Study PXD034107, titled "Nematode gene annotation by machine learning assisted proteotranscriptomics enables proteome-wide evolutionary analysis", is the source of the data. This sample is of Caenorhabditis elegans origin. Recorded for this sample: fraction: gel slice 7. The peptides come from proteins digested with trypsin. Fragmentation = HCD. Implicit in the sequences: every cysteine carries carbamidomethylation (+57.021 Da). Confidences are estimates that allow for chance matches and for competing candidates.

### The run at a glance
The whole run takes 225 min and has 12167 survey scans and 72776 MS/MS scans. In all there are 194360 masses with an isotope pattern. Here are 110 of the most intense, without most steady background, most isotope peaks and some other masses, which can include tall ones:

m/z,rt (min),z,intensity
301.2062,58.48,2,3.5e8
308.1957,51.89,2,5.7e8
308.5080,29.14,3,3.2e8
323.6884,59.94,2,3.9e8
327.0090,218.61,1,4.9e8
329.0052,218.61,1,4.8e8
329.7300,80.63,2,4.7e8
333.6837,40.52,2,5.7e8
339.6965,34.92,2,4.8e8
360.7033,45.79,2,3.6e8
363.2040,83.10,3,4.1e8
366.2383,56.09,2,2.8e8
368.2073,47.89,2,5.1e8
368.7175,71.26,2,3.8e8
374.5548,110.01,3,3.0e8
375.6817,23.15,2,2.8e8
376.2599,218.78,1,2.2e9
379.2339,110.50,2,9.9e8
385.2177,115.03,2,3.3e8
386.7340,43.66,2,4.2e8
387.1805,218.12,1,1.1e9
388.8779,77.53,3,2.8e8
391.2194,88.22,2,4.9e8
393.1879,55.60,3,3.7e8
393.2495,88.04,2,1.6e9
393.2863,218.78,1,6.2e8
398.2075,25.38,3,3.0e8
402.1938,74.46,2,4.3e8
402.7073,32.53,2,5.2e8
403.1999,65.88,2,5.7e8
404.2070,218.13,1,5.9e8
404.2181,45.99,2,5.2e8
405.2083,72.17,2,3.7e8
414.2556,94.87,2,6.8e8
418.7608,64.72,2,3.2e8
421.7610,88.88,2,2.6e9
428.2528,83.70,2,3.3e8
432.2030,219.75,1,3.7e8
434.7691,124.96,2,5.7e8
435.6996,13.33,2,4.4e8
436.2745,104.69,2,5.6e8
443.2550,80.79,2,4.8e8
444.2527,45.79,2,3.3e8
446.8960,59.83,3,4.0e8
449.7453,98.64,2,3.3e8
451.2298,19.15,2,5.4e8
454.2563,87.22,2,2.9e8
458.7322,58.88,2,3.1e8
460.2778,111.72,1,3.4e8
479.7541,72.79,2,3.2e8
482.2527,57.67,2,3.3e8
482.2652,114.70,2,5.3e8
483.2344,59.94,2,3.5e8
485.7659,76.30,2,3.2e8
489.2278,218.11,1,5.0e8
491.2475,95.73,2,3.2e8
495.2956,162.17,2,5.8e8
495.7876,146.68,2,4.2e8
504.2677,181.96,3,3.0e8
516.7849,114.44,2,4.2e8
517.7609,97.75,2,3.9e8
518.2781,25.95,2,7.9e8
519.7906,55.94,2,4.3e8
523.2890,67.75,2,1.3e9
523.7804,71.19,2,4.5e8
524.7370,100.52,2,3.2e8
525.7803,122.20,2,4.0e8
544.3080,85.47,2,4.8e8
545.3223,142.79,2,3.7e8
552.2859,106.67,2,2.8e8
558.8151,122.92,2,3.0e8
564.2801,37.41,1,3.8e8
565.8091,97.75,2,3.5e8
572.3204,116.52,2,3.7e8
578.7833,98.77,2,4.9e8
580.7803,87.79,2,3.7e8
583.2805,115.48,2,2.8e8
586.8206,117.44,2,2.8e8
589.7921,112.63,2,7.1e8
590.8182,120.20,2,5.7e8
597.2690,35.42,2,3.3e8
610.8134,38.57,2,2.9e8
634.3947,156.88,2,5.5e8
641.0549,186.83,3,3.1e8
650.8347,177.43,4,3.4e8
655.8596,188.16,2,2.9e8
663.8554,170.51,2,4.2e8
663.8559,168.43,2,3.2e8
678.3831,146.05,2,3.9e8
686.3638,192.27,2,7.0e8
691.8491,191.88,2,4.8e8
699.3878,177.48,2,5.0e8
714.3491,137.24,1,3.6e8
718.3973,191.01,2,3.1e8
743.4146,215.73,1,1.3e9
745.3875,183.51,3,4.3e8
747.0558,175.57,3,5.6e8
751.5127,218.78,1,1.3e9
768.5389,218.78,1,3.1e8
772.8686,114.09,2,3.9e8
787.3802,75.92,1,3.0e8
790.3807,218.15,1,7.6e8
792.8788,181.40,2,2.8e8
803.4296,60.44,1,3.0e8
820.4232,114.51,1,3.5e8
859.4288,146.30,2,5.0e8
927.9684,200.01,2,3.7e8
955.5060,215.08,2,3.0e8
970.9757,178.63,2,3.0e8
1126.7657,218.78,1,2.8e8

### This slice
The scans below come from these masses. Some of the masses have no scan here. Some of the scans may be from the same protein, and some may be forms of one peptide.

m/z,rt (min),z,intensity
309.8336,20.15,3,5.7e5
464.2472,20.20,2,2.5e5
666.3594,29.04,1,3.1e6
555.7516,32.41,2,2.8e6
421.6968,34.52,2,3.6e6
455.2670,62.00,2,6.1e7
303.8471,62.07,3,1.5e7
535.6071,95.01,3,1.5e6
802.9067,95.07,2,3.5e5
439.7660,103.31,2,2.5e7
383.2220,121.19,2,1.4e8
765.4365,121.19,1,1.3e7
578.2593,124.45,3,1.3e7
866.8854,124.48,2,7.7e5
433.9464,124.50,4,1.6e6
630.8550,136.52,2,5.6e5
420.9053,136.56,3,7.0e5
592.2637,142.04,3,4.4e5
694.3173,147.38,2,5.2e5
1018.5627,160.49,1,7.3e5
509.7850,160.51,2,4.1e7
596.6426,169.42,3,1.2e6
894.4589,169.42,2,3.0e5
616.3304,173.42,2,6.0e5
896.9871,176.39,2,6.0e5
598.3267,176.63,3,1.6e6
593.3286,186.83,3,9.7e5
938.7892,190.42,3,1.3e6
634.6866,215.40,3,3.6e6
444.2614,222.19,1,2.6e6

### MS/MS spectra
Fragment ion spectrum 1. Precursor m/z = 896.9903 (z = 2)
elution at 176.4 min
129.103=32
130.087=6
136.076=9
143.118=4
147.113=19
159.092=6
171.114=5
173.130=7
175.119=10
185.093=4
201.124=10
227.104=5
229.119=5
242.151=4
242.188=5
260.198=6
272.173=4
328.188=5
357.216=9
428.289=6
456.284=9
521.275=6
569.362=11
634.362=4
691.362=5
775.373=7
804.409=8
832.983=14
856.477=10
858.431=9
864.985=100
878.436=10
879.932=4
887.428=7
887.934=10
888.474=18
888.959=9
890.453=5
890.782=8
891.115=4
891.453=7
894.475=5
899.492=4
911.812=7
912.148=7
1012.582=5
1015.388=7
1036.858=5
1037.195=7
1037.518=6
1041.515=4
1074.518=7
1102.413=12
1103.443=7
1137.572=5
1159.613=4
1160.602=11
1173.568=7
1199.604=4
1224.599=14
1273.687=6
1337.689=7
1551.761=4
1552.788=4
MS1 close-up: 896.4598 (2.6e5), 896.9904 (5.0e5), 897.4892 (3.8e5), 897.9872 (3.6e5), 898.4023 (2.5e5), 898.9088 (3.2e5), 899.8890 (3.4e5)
Ion assignments: 147.11 [y1] | 260.20 [y2] | 521.28 [y4] | 634.36 [y5] | 894.48 [y7] | 1137.57 [y9] | 1224.60 [y10] | 1337.69 [y11] | 1551.76 [y13] | 242.19 [b2] | 357.22 [b3] | 456.28 [b4] | 569.36 [b5] | 899.49 [b8] | 1012.58 [b9] | 1159.61 [b10] | 129.10 [y1-H2O] | 130.09 [y1-NH3] | 1160.60 [y10-CH4SO] | 1273.69 [y11-CH4SO] | 428.29 [a4] | 864.99 [prec-CH4SO^2] | 888.47 [prec-NH3^2] | 328.19 [int LDV]
Rank 1: KLDVLSNELM[Oxidation]INM[Oxidation]LK [high]

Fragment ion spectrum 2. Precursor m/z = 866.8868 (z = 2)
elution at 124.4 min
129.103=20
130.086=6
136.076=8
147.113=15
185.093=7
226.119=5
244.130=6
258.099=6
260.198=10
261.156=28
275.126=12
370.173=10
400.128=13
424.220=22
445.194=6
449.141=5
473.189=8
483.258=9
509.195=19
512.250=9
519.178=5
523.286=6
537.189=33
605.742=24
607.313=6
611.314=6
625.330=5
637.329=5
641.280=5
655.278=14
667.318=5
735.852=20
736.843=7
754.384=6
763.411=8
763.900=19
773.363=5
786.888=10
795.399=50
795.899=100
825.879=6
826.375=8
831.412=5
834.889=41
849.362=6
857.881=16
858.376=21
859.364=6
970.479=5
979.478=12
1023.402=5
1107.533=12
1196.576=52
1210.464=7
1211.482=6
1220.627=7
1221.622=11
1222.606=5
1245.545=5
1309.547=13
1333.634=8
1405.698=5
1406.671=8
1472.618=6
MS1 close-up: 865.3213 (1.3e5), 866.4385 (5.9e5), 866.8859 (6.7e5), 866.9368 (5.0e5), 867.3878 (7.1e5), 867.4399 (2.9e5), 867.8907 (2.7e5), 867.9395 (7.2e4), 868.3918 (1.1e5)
Ion assignments: 147.11 [y1] | 261.16 [y2] | 424.22 [y3] | 523.29 [y4] | 637.33 [y5] | 970.48 [y7] | 1196.58 [y9] | 1333.63 [y10] | 667.32 [y10^2] | 735.85 [y11^2] | 400.13 [b3] | 537.19 [b4] | 1210.46 [b9] | 605.74 [b9^2] | 1309.55 [b10] | 655.28 [b10^2] | 1472.62 [b11] | 129.10 [y1-H2O] | 130.09 [y1-NH3] | 244.13 [y2-NH3] | 473.19 [b4-CH4SO] | 519.18 [b4-H2O] | 1245.55 [b10-CH4SO] | 509.20 [a4] | 834.89 [prec-CH4SO^2] | 857.88 [prec-H2O^2] | 858.38 [prec-NH3^2] | 275.13 [int HH] | 773.36 [int PEWFNV] | 136.08 [imm(Y)]
Rank 1: M[Oxidation]DHHPEWFNVYNK [very high]

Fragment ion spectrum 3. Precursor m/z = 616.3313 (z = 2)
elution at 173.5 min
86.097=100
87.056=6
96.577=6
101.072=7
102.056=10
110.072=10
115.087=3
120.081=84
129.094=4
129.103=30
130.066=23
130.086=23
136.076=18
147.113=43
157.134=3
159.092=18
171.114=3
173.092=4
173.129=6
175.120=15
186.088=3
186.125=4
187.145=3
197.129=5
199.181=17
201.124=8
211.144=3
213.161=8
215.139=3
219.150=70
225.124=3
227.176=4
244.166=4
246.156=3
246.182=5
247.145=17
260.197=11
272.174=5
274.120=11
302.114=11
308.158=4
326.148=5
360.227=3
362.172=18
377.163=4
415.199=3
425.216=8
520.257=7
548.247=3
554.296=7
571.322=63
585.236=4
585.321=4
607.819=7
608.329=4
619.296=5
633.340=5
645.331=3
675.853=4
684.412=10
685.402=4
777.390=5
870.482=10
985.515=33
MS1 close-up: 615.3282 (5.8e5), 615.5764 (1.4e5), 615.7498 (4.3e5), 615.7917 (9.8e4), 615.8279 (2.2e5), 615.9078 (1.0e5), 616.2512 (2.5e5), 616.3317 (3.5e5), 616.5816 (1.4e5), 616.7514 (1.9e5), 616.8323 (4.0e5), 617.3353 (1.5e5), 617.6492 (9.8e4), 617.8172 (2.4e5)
Ion assignments: 147.11 [y1] | 246.18 [y2] | 360.23 [y3] | 571.32 [y5] | 684.41 [y6] | 870.48 [y7] | 985.52 [y8] | 247.15 [b2] | 362.17 [b3] | 548.25 [b4] | 129.10 [y1-H2O] | 130.09 [y1-NH3] | 554.30 [y5-NH3] | 219.15 [a2] | 520.26 [a4] | 607.82 [prec-NH3^2] | 211.14 [int IP] | 274.12 [int DW-CO] | 302.11 [int DW] | 326.15 [int PNN] | 415.20 [int DWI] | 425.22 [int PNNV] | 86.10 [imm(L/I)] | 87.06 [imm(N)] | 120.08 [imm(F)] | 159.09 [imm(W)]
Rank 1: FVDWIPNNVK [very high]

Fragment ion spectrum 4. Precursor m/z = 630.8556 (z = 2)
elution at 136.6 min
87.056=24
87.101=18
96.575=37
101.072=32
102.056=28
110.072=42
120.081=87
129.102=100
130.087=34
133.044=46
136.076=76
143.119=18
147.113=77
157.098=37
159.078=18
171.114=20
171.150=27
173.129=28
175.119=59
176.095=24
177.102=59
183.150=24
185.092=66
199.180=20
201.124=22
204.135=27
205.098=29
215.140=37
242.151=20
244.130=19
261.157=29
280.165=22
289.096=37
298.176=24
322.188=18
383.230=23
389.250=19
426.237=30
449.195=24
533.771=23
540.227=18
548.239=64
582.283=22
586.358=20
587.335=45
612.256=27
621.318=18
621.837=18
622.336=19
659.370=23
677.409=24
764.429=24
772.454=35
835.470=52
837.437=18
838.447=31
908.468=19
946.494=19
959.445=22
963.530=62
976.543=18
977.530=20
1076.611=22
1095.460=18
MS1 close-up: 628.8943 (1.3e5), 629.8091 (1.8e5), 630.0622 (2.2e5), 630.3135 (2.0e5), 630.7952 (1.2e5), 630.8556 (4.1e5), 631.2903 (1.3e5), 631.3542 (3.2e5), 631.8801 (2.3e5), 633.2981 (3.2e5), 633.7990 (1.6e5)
Ion assignments: 147.11 [y1] | 261.16 [y2] | 389.25 [y3] | 764.43 [y6] | 835.47 [y7] | 963.53 [y8] | 1076.61 [y9] | 587.34 [y10^2] | 185.09 [b2] | 298.18 [b3] | 426.24 [b4] | 129.10 [y1-H2O] | 130.09 [y1-NH3] | 244.13 [y2-NH3] | 946.49 [y8-NH3] | 280.17 [b3-H2O] | 157.10 [a2] | 621.84 [prec-H2O^2] | 622.34 [prec-NH3^2] | 87.06 [imm(N)] | 101.07 [imm(Q)] | 120.08 [imm(F)]
Rank 1: SPIQAFLN[Deamidated]KNK [high]

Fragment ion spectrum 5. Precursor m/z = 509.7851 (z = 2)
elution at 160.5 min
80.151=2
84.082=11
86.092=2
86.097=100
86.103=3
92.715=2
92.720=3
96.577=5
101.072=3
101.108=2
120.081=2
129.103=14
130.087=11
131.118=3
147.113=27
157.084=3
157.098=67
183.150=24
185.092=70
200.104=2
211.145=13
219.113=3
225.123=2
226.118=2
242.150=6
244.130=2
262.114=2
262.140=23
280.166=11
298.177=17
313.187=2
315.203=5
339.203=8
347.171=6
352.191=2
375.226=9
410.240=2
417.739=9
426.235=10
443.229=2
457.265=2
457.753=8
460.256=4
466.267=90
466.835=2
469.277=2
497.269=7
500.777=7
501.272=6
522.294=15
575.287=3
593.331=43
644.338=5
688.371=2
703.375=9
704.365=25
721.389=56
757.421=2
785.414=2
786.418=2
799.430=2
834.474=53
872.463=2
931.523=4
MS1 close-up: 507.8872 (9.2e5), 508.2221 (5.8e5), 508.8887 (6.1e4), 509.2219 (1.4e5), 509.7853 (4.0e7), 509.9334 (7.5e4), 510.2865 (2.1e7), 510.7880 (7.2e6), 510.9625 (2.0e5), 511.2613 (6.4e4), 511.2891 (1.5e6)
Compared with scan 4, this peptide measures about 242.14 Da lighter. Recurring here: that scan's b2, b3, b4 and y1. Shifted by that mass, divided by the ion's charge: scan 4's y6 to 522.29 (y4 here), y7 to 593.33 (y5 here), y8 to 721.39 (y6 here), y9 to 834.47 (y7 here), y10^2 to 466.27 (y8^2 here).
Ion assignments: 147.11 [y1] | 262.14 [y2] | 375.23 [y3] | 522.29 [y4] | 593.33 [y5] | 721.39 [y6] | 834.47 [y7] | 417.74 [y7^2] | 931.52 [y8] | 466.27 [y8^2] | 185.09 [b2] | 298.18 [b3] | 426.24 [b4] | 497.27 [b5] | 644.34 [b6] | 757.42 [b7] | 129.10 [y1-H2O] | 130.09 [y1-NH3] | 244.13 [y2-H2O] | 704.37 [y6-NH3] | 457.75 [y8-NH3^2] | 280.17 [b3-H2O] | 157.10 [a2] | 469.28 [a5] | 500.78 [prec-H2O^2] | 501.27 [prec-NH3^2] | 183.15 [int PI-CO] | 200.10 [int QA] | 211.15 [int PI] | 219.11 [int AF] | 242.15 [int IQ] | 313.19 [int IQA] | 339.20 [int PIQ] | 347.17 [int QAF] | 410.24 [int PIQA] | 460.26 [int IQAF] | 84.08 [imm(K-NH3)] | 86.10 [imm(L/I)] | 101.07 [imm(Q)] | 101.11 [imm(K)] | 120.08 [imm(F)]
Rank 1: SPIQAFLN[Deamidated]K [very high]

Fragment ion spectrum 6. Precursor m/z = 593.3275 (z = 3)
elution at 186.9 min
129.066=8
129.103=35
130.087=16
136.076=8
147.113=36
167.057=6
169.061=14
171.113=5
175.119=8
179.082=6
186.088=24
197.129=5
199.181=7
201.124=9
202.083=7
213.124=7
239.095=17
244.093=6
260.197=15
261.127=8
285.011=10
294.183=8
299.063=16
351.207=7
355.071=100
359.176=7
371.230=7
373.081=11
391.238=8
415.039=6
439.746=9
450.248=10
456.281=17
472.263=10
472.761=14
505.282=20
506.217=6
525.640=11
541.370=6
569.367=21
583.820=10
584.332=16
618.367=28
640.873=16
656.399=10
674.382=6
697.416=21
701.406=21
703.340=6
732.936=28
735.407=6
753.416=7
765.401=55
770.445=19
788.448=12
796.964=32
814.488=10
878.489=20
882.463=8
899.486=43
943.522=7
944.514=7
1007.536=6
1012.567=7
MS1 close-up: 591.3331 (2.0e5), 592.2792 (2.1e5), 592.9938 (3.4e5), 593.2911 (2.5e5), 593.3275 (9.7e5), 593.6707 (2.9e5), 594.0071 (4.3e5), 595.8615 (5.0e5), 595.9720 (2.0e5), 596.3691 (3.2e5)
Ion assignments: 147.11 [y1] | 260.20 [y2] | 391.24 [y3] | 505.28 [y4] | 618.37 [y5] | 765.40 [y6] | 878.49 [y7] | 439.75 [y7^2] | 1007.54 [y8] | 456.28 [b4] | 569.37 [b5] | 656.40 [b6] | 770.45 [b7] | 899.49 [b8] | 450.25 [b8^2] | 1012.57 [b9] | 129.10 [y1-H2O] | 130.09 [y1-NH3] | 701.41 [y6-CH4SO] | 814.49 [y7-CH4SO] | 753.42 [b7-NH3] | 882.46 [b8-NH3] | 541.37 [a5] | 359.18 [int INM] | 472.26 [int INML]
Rank 1: KLDVLSNELM[Oxidation]INMLK with an M+1 precursor [very high]

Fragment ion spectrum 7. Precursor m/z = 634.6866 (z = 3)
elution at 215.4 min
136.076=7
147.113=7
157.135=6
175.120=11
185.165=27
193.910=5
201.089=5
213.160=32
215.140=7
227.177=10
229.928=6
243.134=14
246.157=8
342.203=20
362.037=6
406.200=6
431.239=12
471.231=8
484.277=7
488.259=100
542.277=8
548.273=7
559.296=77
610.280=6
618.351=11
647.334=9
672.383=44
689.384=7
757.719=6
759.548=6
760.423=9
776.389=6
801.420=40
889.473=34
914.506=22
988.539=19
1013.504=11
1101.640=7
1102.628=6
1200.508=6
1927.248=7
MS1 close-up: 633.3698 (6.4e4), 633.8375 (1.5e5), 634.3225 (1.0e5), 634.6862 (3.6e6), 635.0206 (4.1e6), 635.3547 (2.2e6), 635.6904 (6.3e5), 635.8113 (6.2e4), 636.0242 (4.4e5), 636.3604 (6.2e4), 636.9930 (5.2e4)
Ion assignments: 175.12 [y1] | 246.16 [y2] | 431.24 [y4] | 488.26 [y5] | 559.30 [y6] | 672.38 [y7] | 801.42 [y8] | 914.51 [y9] | 213.16 [b2] | 342.20 [b3] | 618.35 [b5] | 689.38 [b6] | 760.42 [b7] | 889.47 [b8] | 988.54 [b9] | 1101.64 [b10] | 471.23 [y5-NH3] | 542.28 [y6-NH3] | 185.17 [a2] | 201.09 [int AE] | 215.14 [int LE-CO] | 243.13 [int LE] | 406.20 [int LEY] | 136.08 [imm(Y)]
Rank 1: VLEYLAAEVLELAGNAAR [very high]

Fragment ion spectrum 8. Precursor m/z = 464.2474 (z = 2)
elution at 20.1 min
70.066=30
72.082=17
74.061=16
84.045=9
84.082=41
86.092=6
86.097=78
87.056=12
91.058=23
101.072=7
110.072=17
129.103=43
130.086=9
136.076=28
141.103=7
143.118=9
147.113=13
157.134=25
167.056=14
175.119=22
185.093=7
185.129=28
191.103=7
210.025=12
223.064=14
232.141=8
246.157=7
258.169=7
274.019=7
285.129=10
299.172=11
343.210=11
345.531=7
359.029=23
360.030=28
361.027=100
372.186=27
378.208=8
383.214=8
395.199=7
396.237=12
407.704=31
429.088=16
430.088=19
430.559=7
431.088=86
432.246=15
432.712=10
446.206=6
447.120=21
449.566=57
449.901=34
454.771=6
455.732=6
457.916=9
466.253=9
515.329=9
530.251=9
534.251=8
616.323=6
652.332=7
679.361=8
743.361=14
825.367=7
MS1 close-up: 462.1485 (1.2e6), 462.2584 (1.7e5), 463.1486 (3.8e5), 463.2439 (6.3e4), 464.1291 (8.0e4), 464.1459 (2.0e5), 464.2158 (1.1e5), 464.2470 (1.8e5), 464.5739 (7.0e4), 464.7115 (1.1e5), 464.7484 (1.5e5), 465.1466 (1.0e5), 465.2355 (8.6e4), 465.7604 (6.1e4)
Ion assignments: 175.12 [y1] | 246.16 [y2] | 383.21 [y3] | 530.25 [y4] | 743.36 [y6] | 372.19 [y6^2] | 407.70 [y7^2] | 185.13 [b2] | 299.17 [b3] | 466.25 [y4-CH4SO] | 679.36 [y6-CH4SO] | 157.13 [a2] | 432.25 [prec-CH4SO^2] | 455.73 [prec-NH3^2] | 72.08 [imm(V)] | 86.10 [imm(L/I)] | 87.06 [imm(N)] | 110.07 [imm(H)]
Rank 1: LANVM[Oxidation]HAR [very high]

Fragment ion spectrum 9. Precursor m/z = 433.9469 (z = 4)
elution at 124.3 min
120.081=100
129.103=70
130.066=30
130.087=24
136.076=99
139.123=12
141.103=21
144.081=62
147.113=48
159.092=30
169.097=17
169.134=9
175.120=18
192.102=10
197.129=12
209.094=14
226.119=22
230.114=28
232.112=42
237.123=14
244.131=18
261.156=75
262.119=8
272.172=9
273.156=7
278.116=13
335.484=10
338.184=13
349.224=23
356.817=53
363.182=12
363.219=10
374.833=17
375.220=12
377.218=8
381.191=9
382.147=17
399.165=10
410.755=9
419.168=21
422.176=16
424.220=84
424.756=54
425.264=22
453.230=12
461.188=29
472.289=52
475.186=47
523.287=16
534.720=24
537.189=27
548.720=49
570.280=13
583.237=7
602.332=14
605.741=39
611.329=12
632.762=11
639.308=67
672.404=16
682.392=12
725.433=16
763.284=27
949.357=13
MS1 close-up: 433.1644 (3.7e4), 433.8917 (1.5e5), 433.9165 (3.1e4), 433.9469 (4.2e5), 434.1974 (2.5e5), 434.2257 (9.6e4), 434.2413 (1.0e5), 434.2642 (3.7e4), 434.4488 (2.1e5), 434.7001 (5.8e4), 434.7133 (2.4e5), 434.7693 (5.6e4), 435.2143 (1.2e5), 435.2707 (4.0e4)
Same neutral mass as scan 2, at another charge and at about the same time. The peaks in common include that scan's b4, b9^2, y1, y2, y3 and y4.
Ion assignments: 147.11 [y1] | 261.16 [y2] | 424.22 [y3] | 523.29 [y4] | 537.19 [b4] | 763.28 [b6] | 382.15 [b6^2] | 949.36 [b7] | 475.19 [b7^2] | 548.72 [b8^2] | 605.74 [b9^2] | 129.10 [y1-H2O] | 130.09 [y1-NH3] | 244.13 [y2-NH3] | 262.12 [int FN] | 278.12 [int YN] | 120.08 [imm(F)] | 136.08 [imm(Y)] | 159.09 [imm(W)]
Rank 1: M[Oxidation]DHHPEWFNVYNK [high]

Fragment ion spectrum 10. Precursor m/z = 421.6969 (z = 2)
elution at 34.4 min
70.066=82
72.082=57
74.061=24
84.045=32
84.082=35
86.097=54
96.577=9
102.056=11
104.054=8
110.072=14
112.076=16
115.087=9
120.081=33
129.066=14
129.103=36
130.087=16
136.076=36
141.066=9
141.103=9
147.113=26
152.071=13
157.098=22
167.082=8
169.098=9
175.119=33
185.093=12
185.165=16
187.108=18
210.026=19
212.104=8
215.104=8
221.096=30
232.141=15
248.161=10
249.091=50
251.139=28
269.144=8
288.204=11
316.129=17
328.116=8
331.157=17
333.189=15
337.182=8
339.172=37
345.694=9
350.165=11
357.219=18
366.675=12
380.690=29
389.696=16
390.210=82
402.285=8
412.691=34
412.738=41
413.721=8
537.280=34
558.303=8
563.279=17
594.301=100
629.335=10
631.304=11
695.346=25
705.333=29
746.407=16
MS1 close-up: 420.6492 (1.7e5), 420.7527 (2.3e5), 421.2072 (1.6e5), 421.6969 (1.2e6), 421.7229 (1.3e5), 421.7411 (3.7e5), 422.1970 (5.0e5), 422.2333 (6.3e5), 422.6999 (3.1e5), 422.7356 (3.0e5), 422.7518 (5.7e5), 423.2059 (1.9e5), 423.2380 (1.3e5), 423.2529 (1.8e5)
Ion assignments: 175.12 [y1] | 232.14 [y2] | 333.19 [y3] | 390.21 [y4] | 537.28 [y5] | 269.14 [y5^2] | 594.30 [y6] | 695.35 [y7] | 249.09 [b2] | 339.17 [y7-H2O^2] | 185.09 [b2-CH4SO] | 221.10 [a2] | 389.70 [prec-CH4SO^2] | 412.69 [prec-H2O^2] | 74.06 [imm(T)] | 104.05 [imm(M)] | 120.08 [imm(F)]
Rank 1: M[Oxidation]TGFGTGR [very high]

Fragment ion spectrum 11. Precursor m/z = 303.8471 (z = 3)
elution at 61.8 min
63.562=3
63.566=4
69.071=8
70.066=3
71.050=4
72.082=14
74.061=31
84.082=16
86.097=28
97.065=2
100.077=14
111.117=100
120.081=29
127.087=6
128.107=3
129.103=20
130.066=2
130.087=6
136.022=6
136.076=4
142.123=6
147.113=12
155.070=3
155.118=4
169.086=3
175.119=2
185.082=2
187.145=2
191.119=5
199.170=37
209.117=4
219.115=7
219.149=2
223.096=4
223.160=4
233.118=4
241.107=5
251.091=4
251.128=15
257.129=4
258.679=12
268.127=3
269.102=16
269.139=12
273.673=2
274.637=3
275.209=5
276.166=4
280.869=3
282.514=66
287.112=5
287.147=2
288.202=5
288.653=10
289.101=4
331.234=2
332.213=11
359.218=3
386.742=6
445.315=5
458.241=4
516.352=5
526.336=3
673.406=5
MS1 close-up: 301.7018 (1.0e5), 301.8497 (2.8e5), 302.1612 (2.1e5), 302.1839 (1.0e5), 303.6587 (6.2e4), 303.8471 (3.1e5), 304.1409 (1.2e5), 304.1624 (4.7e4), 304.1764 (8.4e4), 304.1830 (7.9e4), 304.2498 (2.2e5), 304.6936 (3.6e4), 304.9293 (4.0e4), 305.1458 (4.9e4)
Ion assignments: 147.11 [y1] | 74.06 [y1^2] | 275.21 [y2] | 445.32 [y4] | 223.16 [y4^2] | 516.35 [y5] | 258.68 [y5^2] | 332.21 [y6^2] | 129.10 [y1-H2O] | 130.09 [y1-NH3] | 458.24 [b5-CH4SO] | 219.12 [a2] | 282.51 [prec-CH4SO^3] | 72.08 [imm(V)] | 84.08 [imm(K-NH3)] | 86.10 [imm(L/I)] | 120.08 [imm(F)]
Rank 1: M[Oxidation]VFAGLKK [high]

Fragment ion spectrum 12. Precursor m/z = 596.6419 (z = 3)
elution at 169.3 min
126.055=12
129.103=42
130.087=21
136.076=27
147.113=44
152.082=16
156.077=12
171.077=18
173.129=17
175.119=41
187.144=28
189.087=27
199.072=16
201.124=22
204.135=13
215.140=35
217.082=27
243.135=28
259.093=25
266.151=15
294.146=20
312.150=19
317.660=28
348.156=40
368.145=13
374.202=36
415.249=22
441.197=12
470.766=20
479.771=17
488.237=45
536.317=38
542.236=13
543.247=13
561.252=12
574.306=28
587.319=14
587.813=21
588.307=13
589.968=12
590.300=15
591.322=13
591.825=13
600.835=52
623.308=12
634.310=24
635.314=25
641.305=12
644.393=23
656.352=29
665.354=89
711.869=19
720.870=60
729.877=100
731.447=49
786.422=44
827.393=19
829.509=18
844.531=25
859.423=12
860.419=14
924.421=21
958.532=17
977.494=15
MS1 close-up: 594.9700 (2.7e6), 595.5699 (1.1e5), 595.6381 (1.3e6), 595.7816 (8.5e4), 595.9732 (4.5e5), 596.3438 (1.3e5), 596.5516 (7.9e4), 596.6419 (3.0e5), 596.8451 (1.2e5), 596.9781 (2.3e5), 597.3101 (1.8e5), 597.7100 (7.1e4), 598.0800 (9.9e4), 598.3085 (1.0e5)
Ion assignments: 175.12 [y1] | 415.25 [y7^2] | 958.53 [y8] | 479.77 [y8^2] | 536.32 [y9^2] | 600.84 [y10^2] | 665.35 [y11^2] | 729.88 [y12^2] | 786.42 [y13^2] | 217.08 [b2] | 470.77 [y8-H2O^2] | 591.83 [y10-H2O^2] | 656.35 [y11-H2O^2] | 720.87 [y12-H2O^2] | 199.07 [b2-H2O] | 441.20 [b4-H2O] | 189.09 [a2]
Rank 1: ESLEEEIEGKNEILR [very high]

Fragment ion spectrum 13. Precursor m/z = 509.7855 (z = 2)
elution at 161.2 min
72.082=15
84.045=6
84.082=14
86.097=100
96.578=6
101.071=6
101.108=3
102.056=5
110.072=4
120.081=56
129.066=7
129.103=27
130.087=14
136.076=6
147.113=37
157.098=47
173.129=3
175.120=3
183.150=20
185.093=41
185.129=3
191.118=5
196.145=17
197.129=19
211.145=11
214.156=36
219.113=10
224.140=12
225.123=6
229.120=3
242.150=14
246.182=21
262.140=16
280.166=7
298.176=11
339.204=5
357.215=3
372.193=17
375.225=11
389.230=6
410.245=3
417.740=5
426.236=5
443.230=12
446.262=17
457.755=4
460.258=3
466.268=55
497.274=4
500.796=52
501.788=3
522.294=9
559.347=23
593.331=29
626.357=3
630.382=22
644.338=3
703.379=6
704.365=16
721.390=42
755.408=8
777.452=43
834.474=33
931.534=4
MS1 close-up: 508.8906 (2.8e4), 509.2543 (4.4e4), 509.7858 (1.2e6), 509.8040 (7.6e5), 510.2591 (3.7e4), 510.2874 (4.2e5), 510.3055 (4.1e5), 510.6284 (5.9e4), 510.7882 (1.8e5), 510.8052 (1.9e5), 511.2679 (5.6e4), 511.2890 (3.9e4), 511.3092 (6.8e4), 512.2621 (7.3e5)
The same precursor as scan 5. Recurring here: scan 5's y3, y4, y5, y6, y7, y7^2, y8 and y8^2.
Ion assignments: 147.11 [y1] | 262.14 [y2] | 375.23 [y3] | 522.29 [y4] | 593.33 [y5] | 721.39 [y6] | 834.47 [y7] | 417.74 [y7^2] | 931.53 [y8] | 466.27 [y8^2] | 185.09 [b2] | 298.18 [b3] | 426.24 [b4] | 497.27 [b5] | 644.34 [b6] | 129.10 [y1-H2O] | 130.09 [y1-NH3] | 357.22 [y3-H2O] | 704.37 [y6-NH3] | 457.76 [y8-NH3^2] | 280.17 [b3-H2O] | 157.10 [a2] | 183.15 [int PI-CO] | 191.12 [int AF-CO] | 211.15 [int PI] | 214.16 [int IQ-CO] | 219.11 [int AF] | 229.12 [int LN[Deamidated]] | 242.15 [int IQ] | 339.20 [int PIQ] | 460.26 [int IQAF] | 84.05 [imm(Q-NH3)] | 84.08 [imm(K-NH3)] | 86.10 [imm(L/I)] | 101.07 [imm(Q)] | 101.11 [imm(K)] | 120.08 [imm(F)]
Rank 1: SPIQAFLN[Deamidated]K [very high]

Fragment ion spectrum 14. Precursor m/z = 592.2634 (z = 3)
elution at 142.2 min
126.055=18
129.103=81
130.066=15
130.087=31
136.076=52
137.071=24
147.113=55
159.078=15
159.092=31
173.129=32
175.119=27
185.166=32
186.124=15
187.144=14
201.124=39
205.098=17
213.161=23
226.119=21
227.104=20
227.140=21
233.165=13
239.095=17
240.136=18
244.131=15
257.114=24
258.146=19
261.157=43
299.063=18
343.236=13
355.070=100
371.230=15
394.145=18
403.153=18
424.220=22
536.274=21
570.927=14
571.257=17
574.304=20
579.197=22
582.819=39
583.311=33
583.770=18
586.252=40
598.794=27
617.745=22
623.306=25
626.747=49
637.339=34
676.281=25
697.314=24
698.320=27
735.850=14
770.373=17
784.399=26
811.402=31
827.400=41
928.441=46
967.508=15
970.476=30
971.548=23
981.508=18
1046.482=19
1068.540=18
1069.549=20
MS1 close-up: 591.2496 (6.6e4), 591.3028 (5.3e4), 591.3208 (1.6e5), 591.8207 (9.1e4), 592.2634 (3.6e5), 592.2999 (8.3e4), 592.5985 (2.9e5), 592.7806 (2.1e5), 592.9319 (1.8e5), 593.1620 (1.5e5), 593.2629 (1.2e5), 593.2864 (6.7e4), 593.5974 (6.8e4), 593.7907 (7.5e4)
Compared with scan 2, this peptide measures about 42.01 Da heavier. The peaks in common include scan 2's y1, y2, y3, y5, y7 and y11^2. Shifted by that mass, divided by the ion's charge: that scan's b4 to 579.20, b9^2 to 626.75, b10^2 to 676.28.
Ion assignments: 147.11 [y1] | 261.16 [y2] | 424.22 [y3] | 637.34 [y5] | 784.40 [y6] | 970.48 [y7] | 598.79 [y9^2] | 735.85 [y11^2] | 579.20 [b4] | 403.15 [b6^2] | 626.75 [b9^2] | 676.28 [b10^2] | 129.10 [y1-H2O] | 130.09 [y1-NH3] | 244.13 [y2-NH3] | 394.15 [b6-H2O^2] | 617.75 [b9-H2O^2] | 570.93 [prec-CH4SO^3] | 586.25 [prec-H2O^3] | 136.08 [imm(Y)] | 159.09 [imm(W)] | 571.26 [prec-CH4SO^3 M+1]
Rank 1: [Acetyl]-M[Oxidation]DHHPEWFNVYNK [moderate]

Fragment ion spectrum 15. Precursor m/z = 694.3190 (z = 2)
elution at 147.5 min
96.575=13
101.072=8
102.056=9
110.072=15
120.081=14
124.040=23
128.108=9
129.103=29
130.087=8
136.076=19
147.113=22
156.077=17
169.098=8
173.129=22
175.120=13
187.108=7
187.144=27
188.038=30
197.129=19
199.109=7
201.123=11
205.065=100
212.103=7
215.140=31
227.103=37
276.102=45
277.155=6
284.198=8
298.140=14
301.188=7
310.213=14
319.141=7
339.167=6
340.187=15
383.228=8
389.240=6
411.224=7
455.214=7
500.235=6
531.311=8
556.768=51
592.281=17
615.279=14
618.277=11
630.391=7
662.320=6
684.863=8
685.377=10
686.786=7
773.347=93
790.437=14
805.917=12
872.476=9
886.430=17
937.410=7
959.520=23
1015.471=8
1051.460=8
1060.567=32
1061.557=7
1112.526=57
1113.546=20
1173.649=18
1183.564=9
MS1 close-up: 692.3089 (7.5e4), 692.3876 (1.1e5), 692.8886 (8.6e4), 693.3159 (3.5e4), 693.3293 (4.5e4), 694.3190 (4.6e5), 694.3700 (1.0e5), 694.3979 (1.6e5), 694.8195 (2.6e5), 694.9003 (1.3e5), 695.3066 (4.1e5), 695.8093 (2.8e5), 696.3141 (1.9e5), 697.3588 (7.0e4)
Ion assignments: 156.08 [y1] | 319.14 [y2] | 773.35 [y6] | 886.43 [y7] | 1015.47 [y8] | 1112.53 [y9] | 556.77 [y9^2] | 1183.56 [y10] | 592.28 [y10^2] | 205.07 [b2] | 276.10 [b3] | 615.28 [b6] | 212.10 [b3-CH4SO] | 169.10 [int AP] | 199.11 [int PE-CO] | 227.10 [int PE] | 277.16 [int LY] | 298.14 [int APE] | 340.19 [int PEL] | 411.22 [int APEL] | 455.21 [int LPED] | 618.28 [int PEDLY] | 102.06 [imm(E)] | 110.07 [imm(H)] | 136.08 [imm(Y)]
Rank 1: GM[Oxidation]APELPEDLYH [very high]

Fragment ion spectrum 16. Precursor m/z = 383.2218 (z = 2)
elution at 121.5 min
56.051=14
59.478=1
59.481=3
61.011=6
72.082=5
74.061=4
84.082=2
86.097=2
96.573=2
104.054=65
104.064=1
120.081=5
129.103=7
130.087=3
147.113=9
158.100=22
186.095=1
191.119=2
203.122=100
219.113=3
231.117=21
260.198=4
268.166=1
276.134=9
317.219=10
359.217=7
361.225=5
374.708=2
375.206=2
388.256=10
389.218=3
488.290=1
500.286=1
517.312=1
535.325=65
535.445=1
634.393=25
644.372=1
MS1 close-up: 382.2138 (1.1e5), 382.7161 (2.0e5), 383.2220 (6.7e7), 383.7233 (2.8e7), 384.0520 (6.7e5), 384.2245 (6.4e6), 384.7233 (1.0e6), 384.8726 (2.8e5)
Ion assignments: 147.11 [y1] | 260.20 [y2] | 317.22 [y3] | 388.26 [y4] | 535.33 [y5] | 268.17 [y5^2] | 634.39 [y6] | 231.12 [b2] | 129.10 [y1-H2O] | 130.09 [y1-NH3] | 203.12 [a2] | 374.71 [prec-NH3^2] | 191.12 [int FA-CO] | 219.11 [int FA] | 276.13 [int FAG] | 375.21 [int VFAG] | 389.22 [int FAGL] | 72.08 [imm(V)] | 84.08 [imm(K-NH3)] | 86.10 [imm(L/I)] | 104.05 [imm(M)] | 120.08 [imm(F)]
Rank 1: MVFAGLK [very high]

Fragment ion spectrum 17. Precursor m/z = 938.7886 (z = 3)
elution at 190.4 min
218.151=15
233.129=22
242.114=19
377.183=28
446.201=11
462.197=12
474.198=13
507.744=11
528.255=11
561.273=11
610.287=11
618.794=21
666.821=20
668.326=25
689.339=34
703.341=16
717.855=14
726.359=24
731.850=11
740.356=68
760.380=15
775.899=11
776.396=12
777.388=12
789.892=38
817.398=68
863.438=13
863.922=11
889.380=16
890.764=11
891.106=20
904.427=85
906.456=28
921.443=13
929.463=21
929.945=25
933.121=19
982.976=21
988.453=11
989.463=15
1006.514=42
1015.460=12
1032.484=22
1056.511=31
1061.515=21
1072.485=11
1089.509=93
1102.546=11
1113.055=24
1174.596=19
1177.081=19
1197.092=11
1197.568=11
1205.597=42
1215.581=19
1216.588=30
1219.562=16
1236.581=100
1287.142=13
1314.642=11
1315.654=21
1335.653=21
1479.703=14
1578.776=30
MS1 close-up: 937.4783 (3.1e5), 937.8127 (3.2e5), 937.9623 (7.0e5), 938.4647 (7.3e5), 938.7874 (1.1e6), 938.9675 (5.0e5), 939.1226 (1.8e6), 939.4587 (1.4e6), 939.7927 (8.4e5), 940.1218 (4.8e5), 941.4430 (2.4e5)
Ion assignments: 218.15 [y2] | 689.34 [y6] | 760.38 [y7] | 817.40 [y8] | 904.43 [y9] | 1032.48 [y10] | 1089.51 [y11] | 1236.58 [y12] | 618.79 [y12^2] | 1335.65 [y13] | 668.33 [y13^2] | 1287.14 [y23^2] | 890.76 [y24^3] | 242.11 [b3] | 446.20 [b5] | 1479.70 [b13] | 740.36 [b13^2] | 1578.78 [b14] | 789.89 [b14^2] | 863.44 [b15^2] | 1015.46 [y10-NH3] | 507.74 [y10-H2O^2] | 1072.49 [y11-NH3] | 1219.56 [y12-NH3] | 610.29 [y12-NH3^2] | 731.85 [b13-NH3^2] | 1197.57 [b23-NH3^2] | 933.12 [prec-NH3^3] | 377.18 [int NYV] | 891.11 [y24^3 M+1]
Rank 1: SGPFGQLFRPDNYVFGQSGAGNNWAK [high]

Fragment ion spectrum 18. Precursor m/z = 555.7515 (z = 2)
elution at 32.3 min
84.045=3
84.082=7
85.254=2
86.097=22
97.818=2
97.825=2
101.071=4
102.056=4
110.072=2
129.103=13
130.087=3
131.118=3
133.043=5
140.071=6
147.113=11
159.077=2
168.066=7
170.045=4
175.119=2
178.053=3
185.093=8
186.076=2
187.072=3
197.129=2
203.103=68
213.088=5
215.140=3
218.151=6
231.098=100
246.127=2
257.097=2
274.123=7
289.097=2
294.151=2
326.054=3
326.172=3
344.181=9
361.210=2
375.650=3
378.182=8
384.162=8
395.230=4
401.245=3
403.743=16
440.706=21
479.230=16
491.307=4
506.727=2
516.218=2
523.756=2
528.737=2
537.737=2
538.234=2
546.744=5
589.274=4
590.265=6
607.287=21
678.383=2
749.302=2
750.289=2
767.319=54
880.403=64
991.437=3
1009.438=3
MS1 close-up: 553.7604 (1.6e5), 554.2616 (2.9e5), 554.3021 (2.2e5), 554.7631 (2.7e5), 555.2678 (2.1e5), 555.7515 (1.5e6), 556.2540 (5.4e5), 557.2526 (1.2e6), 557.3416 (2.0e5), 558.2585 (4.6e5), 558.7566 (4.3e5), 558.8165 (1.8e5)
Ion assignments: 147.11 [y1] | 218.15 [y2] | 378.18 [y3] | 479.23 [y4] | 607.29 [y5] | 767.32 [y6] | 384.16 [y6^2] | 880.40 [y7] | 440.71 [y7^2] | 1009.44 [y8] | 231.10 [b2] | 344.18 [b3] | 129.10 [y1-H2O] | 130.09 [y1-NH3] | 589.27 [y5-H2O] | 590.27 [y5-NH3] | 749.30 [y6-H2O] | 750.29 [y6-NH3] | 375.65 [y6-NH3^2] | 991.44 [y8-H2O] | 213.09 [b2-H2O] | 326.17 [b3-H2O] | 203.10 [a2] | 546.74 [prec-H2O^2] | 246.13 [int LC-CO] | 274.12 [int LC] | 289.10 [int CQ] | 84.05 [imm(E-H2O)] | 84.08 [imm(K-NH3)] | 86.10 [imm(L/I)] | 101.07 [imm(Q)] | 102.06 [imm(E)] | 133.04 [imm(C(cam))]
Rank 1: TELCQTCAK [very high]

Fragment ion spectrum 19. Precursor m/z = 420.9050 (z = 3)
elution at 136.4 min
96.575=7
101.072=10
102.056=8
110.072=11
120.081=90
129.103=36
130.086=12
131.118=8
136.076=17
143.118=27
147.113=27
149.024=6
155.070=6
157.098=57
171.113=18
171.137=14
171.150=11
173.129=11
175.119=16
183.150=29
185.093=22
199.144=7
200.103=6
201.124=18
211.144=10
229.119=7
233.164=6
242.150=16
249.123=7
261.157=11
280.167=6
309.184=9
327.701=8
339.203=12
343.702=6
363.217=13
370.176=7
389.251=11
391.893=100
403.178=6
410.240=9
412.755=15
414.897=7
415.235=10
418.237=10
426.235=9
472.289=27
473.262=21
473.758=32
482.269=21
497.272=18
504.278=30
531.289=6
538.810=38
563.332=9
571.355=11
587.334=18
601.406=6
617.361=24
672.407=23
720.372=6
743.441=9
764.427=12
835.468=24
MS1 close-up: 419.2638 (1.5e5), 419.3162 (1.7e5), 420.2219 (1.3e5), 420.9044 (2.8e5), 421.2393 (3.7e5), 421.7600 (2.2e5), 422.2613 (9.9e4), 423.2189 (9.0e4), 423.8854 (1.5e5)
The same neutral mass as scan 4, at another charge and at about the same time. Shared peaks include scan 4's b2, b4, y1, y2, y3, y6, y7 and y10^2.
Ion assignments: 147.11 [y1] | 261.16 [y2] | 389.25 [y3] | 504.28 [y4] | 617.36 [y5] | 309.18 [y5^2] | 764.43 [y6] | 835.47 [y7] | 418.24 [y7^2] | 482.27 [y8^2] | 538.81 [y9^2] | 587.33 [y10^2] | 391.89 [y10^3] | 185.09 [b2] | 426.24 [b4] | 497.27 [b5] | 129.10 [y1-H2O] | 130.09 [y1-NH3] | 473.76 [y8-NH3^2] | 280.17 [b3-H2O] | 157.10 [a2] | 414.90 [prec-H2O^3] | 183.15 [int PI-CO] | 200.10 [int QA] | 201.12 [int LN[Deamidated]-CO] | 211.14 [int PI] | 229.12 [int LN[Deamidated]] | 242.15 [int IQ] | 339.20 [int PIQ] | 410.24 [int PIQA] | 101.07 [imm(Q)] | 120.08 [imm(F)]
Rank 1: SPIQAFLN[Deamidated]KNK [very high]

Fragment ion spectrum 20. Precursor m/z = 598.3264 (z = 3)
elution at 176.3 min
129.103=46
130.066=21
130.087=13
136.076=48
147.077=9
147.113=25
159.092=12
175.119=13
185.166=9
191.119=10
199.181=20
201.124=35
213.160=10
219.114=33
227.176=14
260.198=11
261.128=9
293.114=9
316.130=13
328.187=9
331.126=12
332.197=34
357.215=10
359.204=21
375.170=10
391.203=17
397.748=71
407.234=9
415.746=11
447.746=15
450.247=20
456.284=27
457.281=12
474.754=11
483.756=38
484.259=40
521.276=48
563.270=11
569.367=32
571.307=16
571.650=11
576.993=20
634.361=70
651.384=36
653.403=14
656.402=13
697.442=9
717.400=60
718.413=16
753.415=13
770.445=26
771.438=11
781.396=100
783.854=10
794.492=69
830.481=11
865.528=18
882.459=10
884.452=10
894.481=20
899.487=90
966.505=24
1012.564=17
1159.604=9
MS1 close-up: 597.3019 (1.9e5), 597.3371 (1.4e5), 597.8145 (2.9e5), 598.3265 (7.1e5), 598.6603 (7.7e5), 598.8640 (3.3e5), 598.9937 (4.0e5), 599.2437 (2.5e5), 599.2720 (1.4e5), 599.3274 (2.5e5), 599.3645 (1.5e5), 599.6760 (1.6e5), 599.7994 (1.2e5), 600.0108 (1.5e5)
The same neutral mass as scan 1, in a different charge state and at about the same time. Shared peaks include scan 1's b8, b9, b10, y1, y2, y4, y5 and y7.
Ion assignments: 147.11 [y1] | 260.20 [y2] | 407.23 [y3] | 521.28 [y4] | 634.36 [y5] | 781.40 [y6] | 391.20 [y6^2] | 894.48 [y7] | 447.75 [y7^2] | 357.22 [b3] | 456.28 [b4] | 569.37 [b5] | 656.40 [b6] | 770.45 [b7] | 899.49 [b8] | 450.25 [b8^2] | 1012.56 [b9] | 1159.60 [b10] | 129.10 [y1-H2O] | 130.09 [y1-NH3] | 457.28 [y4-CH4SO] | 717.40 [y6-CH4SO] | 359.20 [y6-CH4SO^2] | 830.48 [y7-CH4SO] | 415.75 [y7-CH4SO^2] | 753.42 [b7-NH3] | 882.46 [b8-NH3] | 571.31 [b10-H2O^2] | 576.99 [prec-CH4SO^3] | 185.17 [int VL-CO] | 201.12 [int LS] | 213.16 [int VL] | 261.13 [int LM[Oxidation]] | 328.19 [int LDV] | 331.13 [int SNE] | 375.17 [int M[Oxidation]IN]
Rank 1: KLDVLSNELM[Oxidation]INM[Oxidation]LK [very high]

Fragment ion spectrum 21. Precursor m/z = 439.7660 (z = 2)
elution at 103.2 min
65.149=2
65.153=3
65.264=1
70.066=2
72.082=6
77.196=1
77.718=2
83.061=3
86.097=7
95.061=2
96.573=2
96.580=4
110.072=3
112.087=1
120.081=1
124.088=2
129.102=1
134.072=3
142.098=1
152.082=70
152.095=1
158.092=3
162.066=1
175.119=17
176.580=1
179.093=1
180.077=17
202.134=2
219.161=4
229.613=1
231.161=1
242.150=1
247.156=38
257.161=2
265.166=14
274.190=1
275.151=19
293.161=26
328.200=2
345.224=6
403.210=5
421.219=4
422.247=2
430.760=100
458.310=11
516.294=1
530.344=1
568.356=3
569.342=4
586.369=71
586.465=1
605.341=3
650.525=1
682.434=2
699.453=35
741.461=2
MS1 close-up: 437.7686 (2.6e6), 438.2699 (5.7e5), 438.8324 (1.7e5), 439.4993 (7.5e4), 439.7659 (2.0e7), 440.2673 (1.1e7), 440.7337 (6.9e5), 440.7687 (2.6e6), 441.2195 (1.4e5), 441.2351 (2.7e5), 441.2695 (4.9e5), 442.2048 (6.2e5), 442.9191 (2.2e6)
Ion assignments: 175.12 [y1] | 274.19 [y2] | 345.22 [y3] | 458.31 [y4] | 586.37 [y5] | 699.45 [y6] | 180.08 [b1] | 293.16 [b2] | 421.22 [b3] | 605.34 [b5] | 158.09 [y1-NH3] | 257.16 [y2-NH3] | 328.20 [y3-NH3] | 569.34 [y5-NH3] | 275.15 [b2-H2O] | 403.21 [b3-H2O] | 516.29 [b4-H2O] | 152.08 [a1] | 265.17 [a2] | 430.76 [prec-H2O^2] | 242.15 [int LQ] | 72.08 [imm(V)] | 86.10 [imm(L/I)] | 110.07 [imm(H)] | 112.09 [imm(R-NH3)]
Rank 1: [Acetyl]-HLQLAVR [high]

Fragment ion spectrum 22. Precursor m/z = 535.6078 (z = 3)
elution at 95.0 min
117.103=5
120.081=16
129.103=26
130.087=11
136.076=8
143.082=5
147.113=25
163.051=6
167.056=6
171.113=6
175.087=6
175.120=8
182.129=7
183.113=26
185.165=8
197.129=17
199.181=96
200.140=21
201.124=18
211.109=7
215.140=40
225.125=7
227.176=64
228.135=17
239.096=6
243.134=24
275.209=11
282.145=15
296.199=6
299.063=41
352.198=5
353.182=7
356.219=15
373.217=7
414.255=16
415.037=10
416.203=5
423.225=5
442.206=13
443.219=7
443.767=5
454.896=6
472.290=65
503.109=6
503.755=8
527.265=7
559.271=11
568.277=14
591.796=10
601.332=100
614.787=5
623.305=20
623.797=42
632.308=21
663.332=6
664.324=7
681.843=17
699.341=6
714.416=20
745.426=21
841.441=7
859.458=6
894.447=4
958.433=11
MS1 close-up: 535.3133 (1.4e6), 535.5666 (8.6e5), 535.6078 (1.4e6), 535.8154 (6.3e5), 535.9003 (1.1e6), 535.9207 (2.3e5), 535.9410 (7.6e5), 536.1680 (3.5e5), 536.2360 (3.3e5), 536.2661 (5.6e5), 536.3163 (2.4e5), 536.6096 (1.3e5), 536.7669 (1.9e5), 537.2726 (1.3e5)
Ion assignments: 147.11 [y1] | 423.23 [y3] | 745.43 [y6] | 373.22 [y6^2] | 503.76 [y8^2] | 568.28 [y9^2] | 632.31 [y10^2] | 681.84 [y11^2] | 454.90 [y11^3] | 243.13 [b2] | 591.80 [b10^2] | 129.10 [y1-H2O] | 130.09 [y1-NH3] | 559.27 [y9-H2O^2] | 623.31 [y10-H2O^2] | 623.80 [y10-NH3^2] | 225.13 [b2-H2O] | 215.14 [a2] | 120.08 [imm(F)]
Rank 1: ELVQEM[Oxidation]NPPKFEK [very high]

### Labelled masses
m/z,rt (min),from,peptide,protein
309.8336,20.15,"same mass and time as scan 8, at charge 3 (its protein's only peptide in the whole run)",LANVM[Oxidation]HAR,dhs-22 (rests on one peptide)
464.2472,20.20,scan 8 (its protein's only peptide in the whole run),LANVM[Oxidation]HAR,dhs-22 (rests on one peptide)
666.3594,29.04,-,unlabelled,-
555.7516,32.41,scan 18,TELCQTCAK,rbm-22
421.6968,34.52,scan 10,M[Oxidation]TGFGTGR,unc-87
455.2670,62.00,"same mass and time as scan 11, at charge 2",M[Oxidation]VFAGLKK,cyc-2.2 (or a close relative)
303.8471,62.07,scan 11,M[Oxidation]VFAGLKK,cyc-2.2 (or a close relative)
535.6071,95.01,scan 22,ELVQEM[Oxidation]NPPKFEK,unc-54
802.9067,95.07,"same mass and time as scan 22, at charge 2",ELVQEM[Oxidation]NPPKFEK,unc-54
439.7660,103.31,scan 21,[Acetyl]-HLQLAVR,his-3
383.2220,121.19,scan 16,MVFAGLK,cyc-2.2 (or a close relative)
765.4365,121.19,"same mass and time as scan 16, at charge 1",MVFAGLK,cyc-2.2 (or a close relative)
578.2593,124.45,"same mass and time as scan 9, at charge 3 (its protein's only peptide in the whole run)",M[Oxidation]DHHPEWFNVYNK,pcbd-1 (rests on one peptide)
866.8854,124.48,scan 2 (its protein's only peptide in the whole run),M[Oxidation]DHHPEWFNVYNK,pcbd-1 (rests on one peptide)
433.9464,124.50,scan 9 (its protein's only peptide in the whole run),M[Oxidation]DHHPEWFNVYNK,pcbd-1 (rests on one peptide)
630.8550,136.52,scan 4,SPIQAFLN[Deamidated]KNK,mce-1
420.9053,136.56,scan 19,SPIQAFLN[Deamidated]KNK,mce-1
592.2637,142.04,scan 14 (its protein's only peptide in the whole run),[Acetyl]-M[Oxidation]DHHPEWFNVYNK (uncertain),"pcbd-1, if the peptide is right (rests on one peptide)"
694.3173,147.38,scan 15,GM[Oxidation]APELPEDLYH,rps-13
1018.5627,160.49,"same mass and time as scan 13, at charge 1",SPIQAFLN[Deamidated]K,mce-1
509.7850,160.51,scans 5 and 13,SPIQAFLN[Deamidated]K,mce-1
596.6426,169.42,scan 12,ESLEEEIEGKNEILR,unc-54
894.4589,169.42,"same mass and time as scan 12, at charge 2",ESLEEEIEGKNEILR,unc-54
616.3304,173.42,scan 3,FVDWIPNNVK,mec-7
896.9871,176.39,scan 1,KLDVLSNELM[Oxidation]INM[Oxidation]LK,fbp-1
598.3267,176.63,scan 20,KLDVLSNELM[Oxidation]INM[Oxidation]LK,fbp-1
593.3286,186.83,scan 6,KLDVLSNELM[Oxidation]INMLK with an M+1 precursor,fbp-1
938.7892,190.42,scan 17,SGPFGQLFRPDNYVFGQSGAGNNWAK,mec-7
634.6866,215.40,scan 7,VLEYLAAEVLELAGNAAR,his-3
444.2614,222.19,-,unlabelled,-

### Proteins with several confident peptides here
- Scans 3 and 17: 2 peptides of Tubulin beta-1 chain (mec-7, P12456, Caenorhabditis elegans). These scans cover residues 78-103 and 341-350 of its 441 residues.
- Scans 4, 5, 13 and 19: 2 peptides of Methylmalonyl-CoA epimerase, mitochondrial (mce-1, G5EEG4, Caenorhabditis elegans). These scans cover residues 92-102 of its 162 residues.
- Scans 7 and 21: 2 peptides of Histone H2A (his-3, P09588, Caenorhabditis elegans). These scans cover residues 56-73 and 84-90 of its 127 residues.
- Scans 11 and 16: 2 peptides of Probable cytochrome c 2.2 (cyc-2.2, Q23240, Caenorhabditis elegans). These scans cover residues 95-102 of its 123 residues. Each could also come from a close relative.
- Scans 12 and 22: 2 peptides of Myosin-4 (unc-54, P02566, Caenorhabditis elegans). These scans cover residues 70-82 and 1354-1368 of its 1963 residues.